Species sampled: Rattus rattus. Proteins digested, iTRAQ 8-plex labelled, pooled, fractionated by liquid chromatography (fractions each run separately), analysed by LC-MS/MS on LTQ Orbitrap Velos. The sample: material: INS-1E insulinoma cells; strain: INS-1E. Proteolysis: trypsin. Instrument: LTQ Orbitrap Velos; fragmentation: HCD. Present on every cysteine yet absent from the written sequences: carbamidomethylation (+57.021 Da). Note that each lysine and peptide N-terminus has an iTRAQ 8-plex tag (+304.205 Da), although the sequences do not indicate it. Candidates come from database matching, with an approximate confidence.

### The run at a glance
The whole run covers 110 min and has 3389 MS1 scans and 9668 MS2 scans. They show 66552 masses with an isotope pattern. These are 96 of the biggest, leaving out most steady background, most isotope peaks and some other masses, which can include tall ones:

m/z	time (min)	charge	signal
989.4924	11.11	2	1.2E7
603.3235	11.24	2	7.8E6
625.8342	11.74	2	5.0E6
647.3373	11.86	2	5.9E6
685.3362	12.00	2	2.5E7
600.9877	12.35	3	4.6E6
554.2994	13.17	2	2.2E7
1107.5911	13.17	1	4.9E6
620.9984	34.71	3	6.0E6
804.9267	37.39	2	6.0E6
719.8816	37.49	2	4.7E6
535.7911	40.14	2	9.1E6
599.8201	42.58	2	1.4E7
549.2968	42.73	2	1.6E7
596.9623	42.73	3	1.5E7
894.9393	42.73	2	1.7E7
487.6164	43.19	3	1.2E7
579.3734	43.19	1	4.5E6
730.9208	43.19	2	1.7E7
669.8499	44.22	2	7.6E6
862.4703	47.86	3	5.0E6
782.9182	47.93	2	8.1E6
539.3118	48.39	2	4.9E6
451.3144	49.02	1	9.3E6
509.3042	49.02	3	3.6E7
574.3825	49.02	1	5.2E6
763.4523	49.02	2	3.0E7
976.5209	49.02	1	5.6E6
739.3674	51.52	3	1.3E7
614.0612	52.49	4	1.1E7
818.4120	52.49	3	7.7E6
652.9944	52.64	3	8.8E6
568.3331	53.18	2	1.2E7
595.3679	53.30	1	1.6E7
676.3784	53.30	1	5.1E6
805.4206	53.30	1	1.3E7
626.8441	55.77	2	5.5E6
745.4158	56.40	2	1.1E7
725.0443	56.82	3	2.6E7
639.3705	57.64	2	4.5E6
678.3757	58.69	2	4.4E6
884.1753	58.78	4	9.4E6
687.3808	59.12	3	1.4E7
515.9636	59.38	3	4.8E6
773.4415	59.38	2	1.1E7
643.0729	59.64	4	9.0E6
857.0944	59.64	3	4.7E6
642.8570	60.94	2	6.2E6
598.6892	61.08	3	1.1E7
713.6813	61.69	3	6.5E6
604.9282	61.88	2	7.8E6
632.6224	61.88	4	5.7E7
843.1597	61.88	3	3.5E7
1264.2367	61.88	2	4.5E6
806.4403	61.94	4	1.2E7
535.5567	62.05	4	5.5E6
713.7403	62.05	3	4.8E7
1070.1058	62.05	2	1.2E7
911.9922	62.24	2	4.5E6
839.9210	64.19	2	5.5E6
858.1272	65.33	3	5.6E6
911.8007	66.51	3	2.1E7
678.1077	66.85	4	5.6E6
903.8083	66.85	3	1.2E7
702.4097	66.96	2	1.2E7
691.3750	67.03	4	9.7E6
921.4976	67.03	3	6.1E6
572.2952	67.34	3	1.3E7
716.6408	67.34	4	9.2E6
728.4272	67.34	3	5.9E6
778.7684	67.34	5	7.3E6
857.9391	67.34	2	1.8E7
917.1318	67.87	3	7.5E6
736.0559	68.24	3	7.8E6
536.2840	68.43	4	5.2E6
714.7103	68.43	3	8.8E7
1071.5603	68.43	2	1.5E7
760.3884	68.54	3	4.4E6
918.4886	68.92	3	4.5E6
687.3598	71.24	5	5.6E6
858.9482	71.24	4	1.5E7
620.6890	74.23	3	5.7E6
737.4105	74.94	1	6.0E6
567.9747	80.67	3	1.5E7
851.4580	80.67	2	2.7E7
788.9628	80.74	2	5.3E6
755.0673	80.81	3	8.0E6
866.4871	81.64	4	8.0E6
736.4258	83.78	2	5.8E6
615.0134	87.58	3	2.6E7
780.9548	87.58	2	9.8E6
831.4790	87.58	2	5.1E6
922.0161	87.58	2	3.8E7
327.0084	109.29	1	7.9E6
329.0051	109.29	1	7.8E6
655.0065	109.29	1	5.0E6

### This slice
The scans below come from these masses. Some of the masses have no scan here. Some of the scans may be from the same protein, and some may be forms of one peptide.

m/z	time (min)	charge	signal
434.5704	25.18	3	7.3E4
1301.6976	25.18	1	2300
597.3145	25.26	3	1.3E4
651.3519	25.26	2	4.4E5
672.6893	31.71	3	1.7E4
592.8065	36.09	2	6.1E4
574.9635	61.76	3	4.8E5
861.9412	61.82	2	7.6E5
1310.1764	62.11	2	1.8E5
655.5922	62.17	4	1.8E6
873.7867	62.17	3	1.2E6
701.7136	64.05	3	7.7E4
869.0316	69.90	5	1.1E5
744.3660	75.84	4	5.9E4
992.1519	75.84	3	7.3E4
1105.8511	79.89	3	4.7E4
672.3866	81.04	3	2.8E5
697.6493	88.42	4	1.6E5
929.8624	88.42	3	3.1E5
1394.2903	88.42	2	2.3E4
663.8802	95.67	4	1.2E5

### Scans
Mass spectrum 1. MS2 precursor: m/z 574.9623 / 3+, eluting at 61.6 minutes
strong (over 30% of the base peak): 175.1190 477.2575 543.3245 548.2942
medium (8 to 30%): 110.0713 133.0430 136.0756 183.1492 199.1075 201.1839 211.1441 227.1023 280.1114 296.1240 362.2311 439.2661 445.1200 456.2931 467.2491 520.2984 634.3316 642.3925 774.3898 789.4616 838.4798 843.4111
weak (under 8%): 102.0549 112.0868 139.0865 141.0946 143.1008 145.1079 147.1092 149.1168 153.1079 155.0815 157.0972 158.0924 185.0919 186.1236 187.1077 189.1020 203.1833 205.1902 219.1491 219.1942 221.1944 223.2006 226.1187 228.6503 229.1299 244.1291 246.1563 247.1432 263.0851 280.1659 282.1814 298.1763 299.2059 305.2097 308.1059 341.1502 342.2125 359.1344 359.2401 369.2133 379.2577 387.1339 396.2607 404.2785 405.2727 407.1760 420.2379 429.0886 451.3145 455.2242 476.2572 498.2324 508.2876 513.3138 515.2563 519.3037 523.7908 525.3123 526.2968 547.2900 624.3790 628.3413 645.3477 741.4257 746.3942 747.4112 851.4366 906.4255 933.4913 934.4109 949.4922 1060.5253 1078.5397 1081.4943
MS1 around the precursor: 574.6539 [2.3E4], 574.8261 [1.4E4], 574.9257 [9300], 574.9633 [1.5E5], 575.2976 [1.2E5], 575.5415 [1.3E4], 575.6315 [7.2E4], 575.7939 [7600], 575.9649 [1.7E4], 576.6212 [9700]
Likeliest peptide: GDAPECFVSPLAR (confident, 99%)
Explained peaks:
y1 175.1190
y2 246.1563
y3 359.2401
y4 456.2931
y4 2+ 228.6503
y5 543.3245
y6 642.3925
y7 789.4616
y8 949.4922
y9 1078.5397
b1 362.2311
b2 477.2575
b3 548.2942
b4 645.3477
b5 774.3898
b7 1081.4943
y1-NH3 158.0924
y2-NH3 229.1299
y3-NH3 342.2125
y4-NH3 439.2661
y5-H2O 525.3123
y5-NH3 526.2968
y6-H2O 624.3790
y9-H2O 1060.5253
a3 520.2984
a5 746.3942
int(SP-CO) 157.0972
int(PL-CO) 183.1492
int(SP) 185.0919
int(VS) 187.1077
int(PE-CO) 199.1075
int(PL) 211.1441
int(FV-CO) 219.1491
int(PE) 227.1023
int(FV) 247.1432
int(CF-CO) 280.1114
int(SPL-H2O) 280.1659
int(PLA) 282.1814
int(SPL) 298.1763
int(CF) 308.1059
int(SPLA) 369.2133
int(PEC) 387.1339
int(CFV) 407.1760
immonium E 102.0549
immonium R-NH3 112.0868
immonium C(cam) 133.0430
cleaved tag 305.2097

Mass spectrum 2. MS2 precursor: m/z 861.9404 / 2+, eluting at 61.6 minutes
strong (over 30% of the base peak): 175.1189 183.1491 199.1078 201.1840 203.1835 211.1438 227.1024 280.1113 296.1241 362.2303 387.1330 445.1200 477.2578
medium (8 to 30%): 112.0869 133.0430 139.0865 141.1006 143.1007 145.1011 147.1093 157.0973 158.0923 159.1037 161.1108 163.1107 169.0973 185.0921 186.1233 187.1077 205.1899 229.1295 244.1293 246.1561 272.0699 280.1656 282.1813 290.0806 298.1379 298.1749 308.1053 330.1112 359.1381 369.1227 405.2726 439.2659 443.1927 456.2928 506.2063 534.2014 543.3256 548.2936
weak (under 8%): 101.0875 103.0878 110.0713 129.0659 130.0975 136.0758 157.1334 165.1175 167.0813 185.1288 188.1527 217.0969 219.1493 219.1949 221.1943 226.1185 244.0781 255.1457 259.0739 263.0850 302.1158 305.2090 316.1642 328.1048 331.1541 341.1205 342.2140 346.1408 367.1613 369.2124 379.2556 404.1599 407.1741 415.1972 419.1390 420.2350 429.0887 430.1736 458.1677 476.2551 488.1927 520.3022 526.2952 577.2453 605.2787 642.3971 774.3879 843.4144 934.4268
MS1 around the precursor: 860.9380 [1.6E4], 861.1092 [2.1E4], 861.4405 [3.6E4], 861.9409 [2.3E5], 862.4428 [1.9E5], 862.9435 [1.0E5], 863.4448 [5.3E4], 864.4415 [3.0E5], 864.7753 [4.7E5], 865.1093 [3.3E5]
The same neutral mass as scan 1, at another charge and at about the same time. Recurring here: scan 1's b2, b3, b5, y1, y2, y4, y5 and y6.
Likeliest peptide: GDAPECFVSPLAR (confident, 99%)
Explained peaks:
y1 175.1189
y2 246.1561
y4 456.2928
y5 543.3256
y6 642.3971
b1 362.2303
b2 477.2578
b3 548.2936
b5 774.3879
b6 934.4268
y1-NH3 158.0923
y2-NH3 229.1295
y3-NH3 342.2140
y4-NH3 439.2659
y5-NH3 526.2952
a3 520.3022
int(SPL-H2O) 280.1656
int(PLA) 282.1813
int(APE) 298.1379
int(SPL) 298.1749
int(PEC-H2O) 369.1227
int(SPLA) 369.2124
int(PEC) 387.1330
int(CFV) 407.1741
int(APEC) 458.1677
int(PECF) 534.2014
immonium R-NH3 112.0869
immonium C(cam) 133.0430
cleaved tag 305.2090

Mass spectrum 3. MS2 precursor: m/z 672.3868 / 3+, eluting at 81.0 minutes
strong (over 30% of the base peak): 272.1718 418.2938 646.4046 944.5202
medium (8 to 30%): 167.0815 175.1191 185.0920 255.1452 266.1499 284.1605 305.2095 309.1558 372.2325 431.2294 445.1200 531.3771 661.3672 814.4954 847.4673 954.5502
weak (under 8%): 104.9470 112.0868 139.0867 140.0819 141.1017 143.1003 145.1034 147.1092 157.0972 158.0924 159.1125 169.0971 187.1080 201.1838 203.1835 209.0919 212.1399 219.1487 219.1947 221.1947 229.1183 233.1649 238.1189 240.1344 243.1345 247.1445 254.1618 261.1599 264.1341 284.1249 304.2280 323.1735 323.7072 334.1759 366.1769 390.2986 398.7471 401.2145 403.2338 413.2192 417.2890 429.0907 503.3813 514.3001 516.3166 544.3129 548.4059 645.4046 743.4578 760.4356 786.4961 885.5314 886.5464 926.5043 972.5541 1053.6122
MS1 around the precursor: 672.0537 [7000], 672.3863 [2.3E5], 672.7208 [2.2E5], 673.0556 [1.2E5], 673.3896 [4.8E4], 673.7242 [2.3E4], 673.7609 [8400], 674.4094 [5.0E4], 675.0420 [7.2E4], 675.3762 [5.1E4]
Likeliest peptide: ILDPAASVPSVFIEPR (confident, 99%)
Explained peaks:
y1 175.1191
y2 272.1718
y3 401.2145
y4 514.3001
y5 661.3672
y6 760.4356
y7 847.4673
y8 944.5202
b1 418.2938
b2 531.3771
b3 646.4046
b4 743.4578
b5 814.4954
b6 885.5314
b7 972.5541
y1-NH3 158.0924
y2-H2O 254.1618
y2-NH3 255.1452
y8-H2O 926.5043
b7-H2O 954.5502
b8-H2O 1053.6122
a1 390.2986
a2 503.3813
a5 786.4961
int(PA-CO) 141.1017
int(PS-CO) 157.0972
int(SV-CO) 159.1125
int(PS-H2O) 167.0815
int(PA) 169.0971
int(PS) 185.0920
int(SV) 187.1080
int(VF-CO) 219.1487
int(LD) 229.1183
int(FI-CO) 233.1649
int(PAA) 240.1344
int(IE) 243.1345
int(VF) 247.1445
int(FI) 261.1599
int(SVP-H2O) 266.1499
int(DPA) 284.1249
int(SVP) 284.1605
int(SVF) 334.1759
int(PSVF) 431.2294
int(PSVFI) 544.3129
immonium R-NH3 112.0868
cleaved tag 305.2095
b6 13C 886.5464

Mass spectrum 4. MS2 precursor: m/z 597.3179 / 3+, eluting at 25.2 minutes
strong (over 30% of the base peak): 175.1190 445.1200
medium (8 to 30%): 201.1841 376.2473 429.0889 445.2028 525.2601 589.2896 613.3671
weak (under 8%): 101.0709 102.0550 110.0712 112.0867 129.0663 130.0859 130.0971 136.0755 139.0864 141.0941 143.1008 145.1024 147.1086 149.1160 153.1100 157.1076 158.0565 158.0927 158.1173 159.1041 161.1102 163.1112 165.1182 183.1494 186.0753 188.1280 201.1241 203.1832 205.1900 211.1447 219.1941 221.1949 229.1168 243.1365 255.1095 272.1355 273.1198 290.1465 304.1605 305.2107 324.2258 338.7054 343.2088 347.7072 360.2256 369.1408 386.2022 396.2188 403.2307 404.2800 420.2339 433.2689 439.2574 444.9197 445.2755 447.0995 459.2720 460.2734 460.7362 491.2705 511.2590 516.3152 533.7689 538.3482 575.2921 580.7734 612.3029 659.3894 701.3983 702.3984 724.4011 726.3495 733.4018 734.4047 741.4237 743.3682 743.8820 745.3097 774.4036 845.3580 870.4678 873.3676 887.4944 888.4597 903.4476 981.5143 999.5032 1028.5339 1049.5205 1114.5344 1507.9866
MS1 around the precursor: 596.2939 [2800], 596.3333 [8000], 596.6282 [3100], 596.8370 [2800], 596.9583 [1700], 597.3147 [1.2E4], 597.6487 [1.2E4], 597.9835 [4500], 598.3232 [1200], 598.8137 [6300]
Likeliest peptide: AGSRDEEQPLLDR (confident, 99%)
Explained peaks:
y1 175.1190
y2 290.1465
y3 403.2307
y4 516.3152
y5 613.3671
y6 741.4237
y7 870.4678
y8 999.5032
y9 1114.5344
b1 376.2473
b2 433.2689
b4 2+ 338.7054
b5 2+ 396.2188
b6 2+ 460.7362
b7 1049.5205
b7 2+ 525.2601
b8 2+ 589.2896
y1-H2O 157.1076
y1-NH3 158.0927
y2-H2O 272.1355
y2-NH3 273.1198
y3-NH3 386.2022
y6-NH3 724.4011
b5-NH3 774.4036
b6-NH3 903.4476
b8-NH3 2+ 580.7734
int(PLL) 324.2258
int(PLLD) 439.2574
immonium Q 101.0709
immonium E 102.0550
immonium R-NH3 112.0867
cleaved tag 305.2107

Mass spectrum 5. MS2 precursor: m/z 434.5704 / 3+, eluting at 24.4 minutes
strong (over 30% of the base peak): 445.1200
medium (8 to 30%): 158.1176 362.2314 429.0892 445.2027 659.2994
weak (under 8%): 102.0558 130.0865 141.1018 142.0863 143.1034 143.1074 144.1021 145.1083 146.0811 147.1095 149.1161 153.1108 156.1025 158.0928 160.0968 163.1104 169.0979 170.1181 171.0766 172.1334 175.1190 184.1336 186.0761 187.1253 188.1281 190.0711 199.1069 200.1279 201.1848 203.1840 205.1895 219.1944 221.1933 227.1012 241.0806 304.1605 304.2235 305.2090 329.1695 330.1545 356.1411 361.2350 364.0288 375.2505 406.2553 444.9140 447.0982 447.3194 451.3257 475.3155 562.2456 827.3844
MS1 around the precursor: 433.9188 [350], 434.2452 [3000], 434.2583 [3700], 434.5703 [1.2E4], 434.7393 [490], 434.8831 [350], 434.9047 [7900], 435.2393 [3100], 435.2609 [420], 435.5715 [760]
Likeliest peptide: GIPAPEEER (confident, 99%)
Explained peaks:
y1 175.1190
y2 304.1605
y4 562.2456
y5 659.2994
y5 2+ 330.1545
y7 827.3844
b1 362.2314
b2 475.3155
y1-NH3 158.0928
a2 447.3194
immonium E 102.0558
cleaved tag 305.2090

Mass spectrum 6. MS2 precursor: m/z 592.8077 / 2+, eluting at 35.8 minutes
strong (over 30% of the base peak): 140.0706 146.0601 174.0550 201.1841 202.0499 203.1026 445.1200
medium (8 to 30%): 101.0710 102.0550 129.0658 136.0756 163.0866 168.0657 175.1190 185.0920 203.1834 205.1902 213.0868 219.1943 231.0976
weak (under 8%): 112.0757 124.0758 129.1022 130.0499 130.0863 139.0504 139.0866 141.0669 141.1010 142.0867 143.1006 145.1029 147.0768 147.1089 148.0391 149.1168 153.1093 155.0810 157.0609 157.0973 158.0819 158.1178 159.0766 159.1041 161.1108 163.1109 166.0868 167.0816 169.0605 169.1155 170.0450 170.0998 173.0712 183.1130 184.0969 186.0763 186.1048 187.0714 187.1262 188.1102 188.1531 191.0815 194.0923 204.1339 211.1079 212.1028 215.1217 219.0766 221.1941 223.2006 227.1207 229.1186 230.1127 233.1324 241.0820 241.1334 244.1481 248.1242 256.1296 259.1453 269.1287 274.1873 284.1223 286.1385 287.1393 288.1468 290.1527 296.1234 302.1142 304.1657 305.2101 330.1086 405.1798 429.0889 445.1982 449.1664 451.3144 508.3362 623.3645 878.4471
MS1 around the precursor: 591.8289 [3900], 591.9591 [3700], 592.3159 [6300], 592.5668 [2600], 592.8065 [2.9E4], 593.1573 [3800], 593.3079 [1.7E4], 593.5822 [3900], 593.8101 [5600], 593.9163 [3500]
Likeliest peptide: not identified

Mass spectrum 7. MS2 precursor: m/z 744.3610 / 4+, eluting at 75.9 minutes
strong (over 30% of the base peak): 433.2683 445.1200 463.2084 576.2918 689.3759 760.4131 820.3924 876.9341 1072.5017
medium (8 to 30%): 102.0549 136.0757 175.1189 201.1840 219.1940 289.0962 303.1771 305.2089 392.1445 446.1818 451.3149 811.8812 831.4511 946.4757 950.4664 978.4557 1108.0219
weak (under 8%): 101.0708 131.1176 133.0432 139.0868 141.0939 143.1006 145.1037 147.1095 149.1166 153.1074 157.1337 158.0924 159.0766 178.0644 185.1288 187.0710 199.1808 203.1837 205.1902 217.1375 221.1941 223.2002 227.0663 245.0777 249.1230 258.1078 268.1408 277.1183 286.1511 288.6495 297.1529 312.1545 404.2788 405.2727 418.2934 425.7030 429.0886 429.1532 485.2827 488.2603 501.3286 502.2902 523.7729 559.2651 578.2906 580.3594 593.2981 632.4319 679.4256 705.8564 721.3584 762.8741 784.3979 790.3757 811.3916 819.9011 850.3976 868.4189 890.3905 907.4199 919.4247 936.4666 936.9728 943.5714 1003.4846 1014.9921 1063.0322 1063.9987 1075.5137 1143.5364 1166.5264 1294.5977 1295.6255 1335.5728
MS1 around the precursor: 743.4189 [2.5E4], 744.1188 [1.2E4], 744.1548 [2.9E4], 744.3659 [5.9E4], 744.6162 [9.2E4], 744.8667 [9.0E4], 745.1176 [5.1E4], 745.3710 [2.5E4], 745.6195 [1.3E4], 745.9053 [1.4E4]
Likeliest peptide: QCQEGAYLRNDIFEDAAILCQR (fairly confident, 90%)
Explained peaks:
y1 175.1189
y2 303.1771
y3 463.2084
y4 576.2918
y4 2+ 288.6495
y5 689.3759
y6 760.4131
y7 831.4511
y8 946.4757
y9 1075.5137
y18 2+ 1063.0322
b1 433.2683
b2 593.2981
b3 721.3584
b4 850.3976
b5 907.4199
b6 978.4557
b9 2+ 705.8564
b10 2+ 762.8741
b11 2+ 820.3924
b12 2+ 876.9341
b13 2+ 950.4664
b14 2+ 1014.9921
b15 2+ 1072.5017
b16 2+ 1108.0219
b17 2+ 1143.5364
y1-NH3 158.0924
y2-NH3 286.1511
y3-NH3 446.1818
y4-NH3 559.2651
b5-NH3 890.3905
b11-H2O 2+ 811.3916
b11-NH3 2+ 811.8812
b12-NH3 2+ 868.4189
b15-NH3 2+ 1063.9987
a1 405.2727
int(AI-CO) 157.1337
int(EG-CO) 159.0766
int(AI) 185.1288
int(EG) 187.0710
int(ED-H2O) 227.0663
int(ED) 245.0777
int(FE-CO) 249.1230
int(QE) 258.1078
int(FE) 277.1183
int(CQ) 289.0962
int(FED) 392.1445
immonium Q 101.0708
immonium E 102.0549
immonium C(cam) 133.0432
immonium Y 136.0757
cleaved tag 305.2089

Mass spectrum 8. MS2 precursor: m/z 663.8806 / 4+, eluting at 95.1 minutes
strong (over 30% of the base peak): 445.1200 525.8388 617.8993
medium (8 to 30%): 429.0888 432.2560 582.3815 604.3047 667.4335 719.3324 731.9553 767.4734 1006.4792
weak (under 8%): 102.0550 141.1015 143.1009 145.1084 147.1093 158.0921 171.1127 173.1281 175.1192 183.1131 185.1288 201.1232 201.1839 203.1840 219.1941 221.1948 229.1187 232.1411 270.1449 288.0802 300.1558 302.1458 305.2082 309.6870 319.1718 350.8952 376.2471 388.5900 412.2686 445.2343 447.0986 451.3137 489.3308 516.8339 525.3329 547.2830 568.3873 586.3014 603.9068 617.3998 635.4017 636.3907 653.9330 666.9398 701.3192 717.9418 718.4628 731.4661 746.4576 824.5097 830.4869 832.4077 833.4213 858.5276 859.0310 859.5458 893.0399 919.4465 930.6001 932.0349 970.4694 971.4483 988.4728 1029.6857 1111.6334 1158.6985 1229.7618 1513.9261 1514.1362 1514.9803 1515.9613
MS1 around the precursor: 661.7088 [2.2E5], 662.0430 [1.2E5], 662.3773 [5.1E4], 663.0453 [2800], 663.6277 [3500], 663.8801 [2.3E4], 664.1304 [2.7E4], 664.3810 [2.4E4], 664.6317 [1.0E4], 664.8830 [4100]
Likeliest peptide: AIEKLAVEALSSLDGDLSGR (confident, 99%)
Explained peaks:
y1 175.1192
y2 232.1411
y3 319.1718
y4 432.2560
y5 547.2830
y6 604.3047
y7 719.3324
y8 832.4077
y9 919.4465
y10 1006.4792
b1 376.2471
b2 489.3308
b4 2+ 525.8388
b5 2+ 582.3815
b6 2+ 617.8993
b7 2+ 667.4335
b8 2+ 731.9553
b9 2+ 767.4734
y1-NH3 158.0921
y3-NH3 302.1458
y6-H2O 586.3014
y7-H2O 701.3192
y10-H2O 988.4728
b4-H2O 2+ 516.8339
b11-H2O 2+ 858.5276
b11-NH3 2+ 859.0310
int(AV) 171.1127
int(LS-CO) 173.1281
int(LS-H2O) 183.1131
int(LA) 185.1288
int(LS) 201.1232
int(VE) 229.1187
int(DGD) 288.0802
int(AVE) 300.1558
immonium E 102.0550
cleaved tag 305.2082
y8 13C 833.4213
b11-NH3 2+ 13C 859.5458

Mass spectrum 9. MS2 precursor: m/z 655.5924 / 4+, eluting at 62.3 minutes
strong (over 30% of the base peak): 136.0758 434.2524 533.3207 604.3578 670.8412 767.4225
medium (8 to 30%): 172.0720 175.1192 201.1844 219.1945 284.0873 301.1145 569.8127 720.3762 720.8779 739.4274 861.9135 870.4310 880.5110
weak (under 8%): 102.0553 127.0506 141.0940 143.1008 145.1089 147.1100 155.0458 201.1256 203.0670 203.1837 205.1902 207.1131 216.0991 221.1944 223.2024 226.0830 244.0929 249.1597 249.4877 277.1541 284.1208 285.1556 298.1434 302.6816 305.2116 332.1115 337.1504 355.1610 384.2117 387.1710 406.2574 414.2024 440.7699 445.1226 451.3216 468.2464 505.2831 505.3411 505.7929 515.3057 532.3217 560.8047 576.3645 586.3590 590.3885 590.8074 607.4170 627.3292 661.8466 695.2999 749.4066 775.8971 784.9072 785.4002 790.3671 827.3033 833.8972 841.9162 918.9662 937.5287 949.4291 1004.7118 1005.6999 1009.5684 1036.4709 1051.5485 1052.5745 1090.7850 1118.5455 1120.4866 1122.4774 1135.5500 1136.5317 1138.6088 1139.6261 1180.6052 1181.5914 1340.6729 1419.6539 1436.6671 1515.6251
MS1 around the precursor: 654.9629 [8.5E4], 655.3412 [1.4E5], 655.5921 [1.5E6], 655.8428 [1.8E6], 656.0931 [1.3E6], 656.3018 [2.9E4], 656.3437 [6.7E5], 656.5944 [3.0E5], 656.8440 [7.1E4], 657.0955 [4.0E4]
Likeliest peptide: EVAYLGNEVSDEECLKR (confident, 99%)
Explained peaks:
y1 175.1192
y2 607.4170
y4 2+ 440.7699
y5 1009.5684
y5 2+ 505.2831
y6 1138.6088
y6 2+ 569.8127
y7 2+ 627.3292
y8 1340.6729
y8 2+ 670.8412
y9 2+ 720.3762
y10 2+ 784.9072
y11 2+ 841.9162
y12 2+ 870.4310
b1 434.2524
b2 533.3207
b3 604.3578
b4 767.4225
b5 880.5110
b6 937.5287
b8 1180.6052
y2-NH3 590.3885
y6-H2O 2+ 560.8047
y8-H2O 2+ 661.8466
y10-H2O 2+ 775.8971
y12-NH3 2+ 861.9135
b2-H2O 515.3057
b3-H2O 586.3590
b4-H2O 749.4066
a1 406.2574
a3 576.3645
a4 739.4274
int(GN) 172.0720
int(SD) 203.0670
int(NE-CO) 216.0991
int(NE-H2O) 226.0830
int(NE) 244.0929
int(YL-CO) 249.1597
int(YL) 277.1541
int(LGN) 285.1556
int(GNE) 301.1145
int(SDE) 332.1115
int(LGNE) 414.2024
immonium E 102.0553
immonium Y 136.0758
cleaved tag 305.2116
y5 2+ 13C 505.7929
y9 2+ 13C 720.8779
y10 2+ 13C 785.4002
y6 13C 1139.6261
b8 13C 1181.5914

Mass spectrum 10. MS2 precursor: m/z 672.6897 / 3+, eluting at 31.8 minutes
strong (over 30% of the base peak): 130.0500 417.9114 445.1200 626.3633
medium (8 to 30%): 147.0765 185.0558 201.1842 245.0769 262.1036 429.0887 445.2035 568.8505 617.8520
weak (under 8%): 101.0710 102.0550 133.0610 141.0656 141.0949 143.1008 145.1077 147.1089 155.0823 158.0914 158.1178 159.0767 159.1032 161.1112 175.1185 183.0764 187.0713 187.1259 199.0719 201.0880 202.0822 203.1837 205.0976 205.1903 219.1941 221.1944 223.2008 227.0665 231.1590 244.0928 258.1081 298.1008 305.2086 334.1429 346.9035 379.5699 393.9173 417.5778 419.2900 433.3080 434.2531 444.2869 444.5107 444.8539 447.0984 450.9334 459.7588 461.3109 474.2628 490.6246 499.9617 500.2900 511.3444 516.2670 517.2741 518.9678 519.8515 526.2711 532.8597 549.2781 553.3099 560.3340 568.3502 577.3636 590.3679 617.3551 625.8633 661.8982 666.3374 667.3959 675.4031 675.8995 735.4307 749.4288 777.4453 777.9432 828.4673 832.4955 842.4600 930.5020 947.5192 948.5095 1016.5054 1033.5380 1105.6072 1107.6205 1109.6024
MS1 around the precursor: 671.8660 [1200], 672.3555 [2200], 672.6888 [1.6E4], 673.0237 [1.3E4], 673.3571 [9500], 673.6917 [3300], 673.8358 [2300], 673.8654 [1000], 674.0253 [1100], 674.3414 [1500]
Likeliest peptide: no peptide assigned

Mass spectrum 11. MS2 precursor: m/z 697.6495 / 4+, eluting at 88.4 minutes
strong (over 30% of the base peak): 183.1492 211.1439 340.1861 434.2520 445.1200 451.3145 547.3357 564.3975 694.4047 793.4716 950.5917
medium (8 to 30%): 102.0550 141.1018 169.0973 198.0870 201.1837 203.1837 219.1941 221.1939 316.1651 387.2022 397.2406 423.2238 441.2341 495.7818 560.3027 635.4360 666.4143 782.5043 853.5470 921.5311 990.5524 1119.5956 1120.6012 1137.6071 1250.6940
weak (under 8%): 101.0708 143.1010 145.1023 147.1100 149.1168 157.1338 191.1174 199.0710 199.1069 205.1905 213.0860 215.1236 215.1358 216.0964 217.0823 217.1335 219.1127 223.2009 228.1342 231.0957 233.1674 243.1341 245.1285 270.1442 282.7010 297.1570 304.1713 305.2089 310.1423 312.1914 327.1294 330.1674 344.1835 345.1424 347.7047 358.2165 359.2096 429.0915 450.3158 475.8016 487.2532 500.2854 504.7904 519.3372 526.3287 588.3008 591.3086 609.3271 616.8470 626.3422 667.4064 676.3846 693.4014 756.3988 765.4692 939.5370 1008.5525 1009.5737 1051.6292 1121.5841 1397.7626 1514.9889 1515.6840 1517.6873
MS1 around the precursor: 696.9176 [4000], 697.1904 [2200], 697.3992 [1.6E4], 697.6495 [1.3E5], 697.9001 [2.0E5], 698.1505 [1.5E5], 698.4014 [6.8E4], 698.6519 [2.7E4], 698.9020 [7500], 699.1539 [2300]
Likeliest peptide: ELFVQSEIFPLETPAFAIK (confident, 99%)
Explained peaks:
y1 451.3145
y2 564.3975
y2 2+ 282.7010
y3 635.4360
y4 782.5043
y5 853.5470
y6 950.5917
y6 2+ 475.8016
y7 1051.6292
y7 2+ 526.3287
b1 434.2520
b2 547.3357
b3 694.4047
b4 793.4716
b5 921.5311
b6 1008.5525
b7 1137.6071
b8 1250.6940
b9 1397.7626
y4-NH3 765.4692
b3-H2O 676.3846
b6-H2O 990.5524
b7-H2O 1119.5956
a2 519.3372
a3 666.4143
p-NH3 4+ 693.4014
int(PA-CO) 141.1018
int(PA) 169.0973
int(PL-CO) 183.1492
int(AF-CO) 191.1174
int(QS-H2O) 198.0870
int(SE-H2O) 199.0710
int(TP) 199.1069
int(PL) 211.1439
int(ET-H2O) 213.0860
int(EI-CO) 215.1358
int(QS) 216.0964
int(SE) 217.0823
int(FP-CO) 217.1335
int(AF) 219.1127
int(VQ) 228.1342
int(ET) 231.0957
int(EI) 243.1341
int(FP) 245.1285
int(TPA) 270.1442
int(PAF) 316.1651
int(QSE-H2O) 327.1294
int(SEI) 330.1674
int(PLE) 340.1861
int(LET) 344.1835
int(QSE) 345.1424
int(IFP) 358.2165
int(PAFA) 387.2022
int(PLET) 441.2341
int(EIFP) 487.2532
int(PAFAI) 500.2854
int(PLETPA) 609.3271
immonium Q 101.0708
immonium E 102.0550
cleaved tag 305.2089
a3 13C 667.4064
b7-H2O 13C 1120.6012

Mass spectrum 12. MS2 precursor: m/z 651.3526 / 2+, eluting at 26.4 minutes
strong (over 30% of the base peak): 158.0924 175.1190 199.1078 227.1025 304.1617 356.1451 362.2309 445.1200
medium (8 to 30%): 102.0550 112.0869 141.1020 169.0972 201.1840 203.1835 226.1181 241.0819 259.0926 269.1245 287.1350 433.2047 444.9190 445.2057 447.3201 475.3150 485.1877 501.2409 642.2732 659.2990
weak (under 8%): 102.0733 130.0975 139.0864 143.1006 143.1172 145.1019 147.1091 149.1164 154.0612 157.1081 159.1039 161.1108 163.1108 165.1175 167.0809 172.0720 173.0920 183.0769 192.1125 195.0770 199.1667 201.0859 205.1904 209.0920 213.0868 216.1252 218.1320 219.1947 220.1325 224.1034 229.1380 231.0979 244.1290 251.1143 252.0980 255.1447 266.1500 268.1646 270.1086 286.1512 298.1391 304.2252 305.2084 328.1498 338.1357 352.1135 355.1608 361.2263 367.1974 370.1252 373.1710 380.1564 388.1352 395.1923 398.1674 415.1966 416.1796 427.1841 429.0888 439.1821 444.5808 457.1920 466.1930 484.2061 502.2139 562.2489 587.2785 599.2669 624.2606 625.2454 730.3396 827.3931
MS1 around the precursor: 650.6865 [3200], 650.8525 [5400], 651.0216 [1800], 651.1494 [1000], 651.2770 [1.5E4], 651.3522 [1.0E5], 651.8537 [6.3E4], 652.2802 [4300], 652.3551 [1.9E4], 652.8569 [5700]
The same neutral mass as scan 5, at another charge, but 2 min later. Shared peaks include scan 5's b1, b2, y1, y2, y4, y5 and y7.
Likeliest peptide: GIPAPEEER (confident, 99%)
Explained peaks:
y1 175.1190
y2 304.1617
y3 433.2047
y4 562.2489
y5 659.2990
y6 730.3396
y7 827.3931
b1 362.2309
b2 475.3150
y1-H2O 157.1081
y1-NH3 158.0924
y2-H2O 286.1512
y2-NH3 287.1350
y3-H2O 415.1966
y3-NH3 416.1796
y5-NH3 642.2732
a2 447.3201
int(PAP) 266.1500
int(APE) 298.1391
int(PEE-H2O) 338.1357
int(PEE) 356.1451
int(EEE-H2O) 370.1252
int(EEE) 388.1352
int(PAPE) 395.1923
int(APEE) 427.1841
int(PEEE) 485.1877
immonium E 102.0550
immonium R-NH3 112.0869
cleaved tag 305.2084

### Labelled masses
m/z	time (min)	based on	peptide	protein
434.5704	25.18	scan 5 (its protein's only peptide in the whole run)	GIPAPEEER	Ahsa1 (rests on one peptide)
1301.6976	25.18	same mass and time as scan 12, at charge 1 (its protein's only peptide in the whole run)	GIPAPEEER	Ahsa1 (rests on one peptide)
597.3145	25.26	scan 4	AGSRDEEQPLLDR	Sun1
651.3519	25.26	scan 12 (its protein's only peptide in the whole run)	GIPAPEEER	Ahsa1 (rests on one peptide)
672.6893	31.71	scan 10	not assigned	-
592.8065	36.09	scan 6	not assigned	-
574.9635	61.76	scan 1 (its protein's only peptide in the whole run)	GDAPECFVSPLAR	Mthfd1l (rests on one peptide)
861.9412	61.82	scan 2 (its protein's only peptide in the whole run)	GDAPECFVSPLAR	Mthfd1l (rests on one peptide)
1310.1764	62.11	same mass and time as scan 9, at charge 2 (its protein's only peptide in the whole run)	EVAYLGNEVSDEECLKR	Cmas (rests on one peptide)
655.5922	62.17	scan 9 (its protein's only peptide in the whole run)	EVAYLGNEVSDEECLKR	Cmas (rests on one peptide)
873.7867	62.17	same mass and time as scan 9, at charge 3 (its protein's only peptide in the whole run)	EVAYLGNEVSDEECLKR	Cmas (rests on one peptide)
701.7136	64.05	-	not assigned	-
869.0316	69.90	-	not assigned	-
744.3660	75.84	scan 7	QCQEGAYLRNDIFEDAAILCQR	Exoc5
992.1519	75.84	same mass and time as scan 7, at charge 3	QCQEGAYLRNDIFEDAAILCQR	Exoc5
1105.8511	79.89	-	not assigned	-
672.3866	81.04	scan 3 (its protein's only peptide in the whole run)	ILDPAASVPSVFIEPR	KIAA1549 homolog (D3Z9D0) (rests on one peptide)
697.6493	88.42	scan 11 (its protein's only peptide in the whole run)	ELFVQSEIFPLETPAFAIK	Gmps (rests on one peptide)
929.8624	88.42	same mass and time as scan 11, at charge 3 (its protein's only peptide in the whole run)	ELFVQSEIFPLETPAFAIK	Gmps (rests on one peptide)
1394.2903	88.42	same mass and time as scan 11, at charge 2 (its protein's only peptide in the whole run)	ELFVQSEIFPLETPAFAIK	Gmps (rests on one peptide)
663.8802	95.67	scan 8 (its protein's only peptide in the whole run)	AIEKLAVEALSSLDGDLSGR	Ckb (rests on one peptide)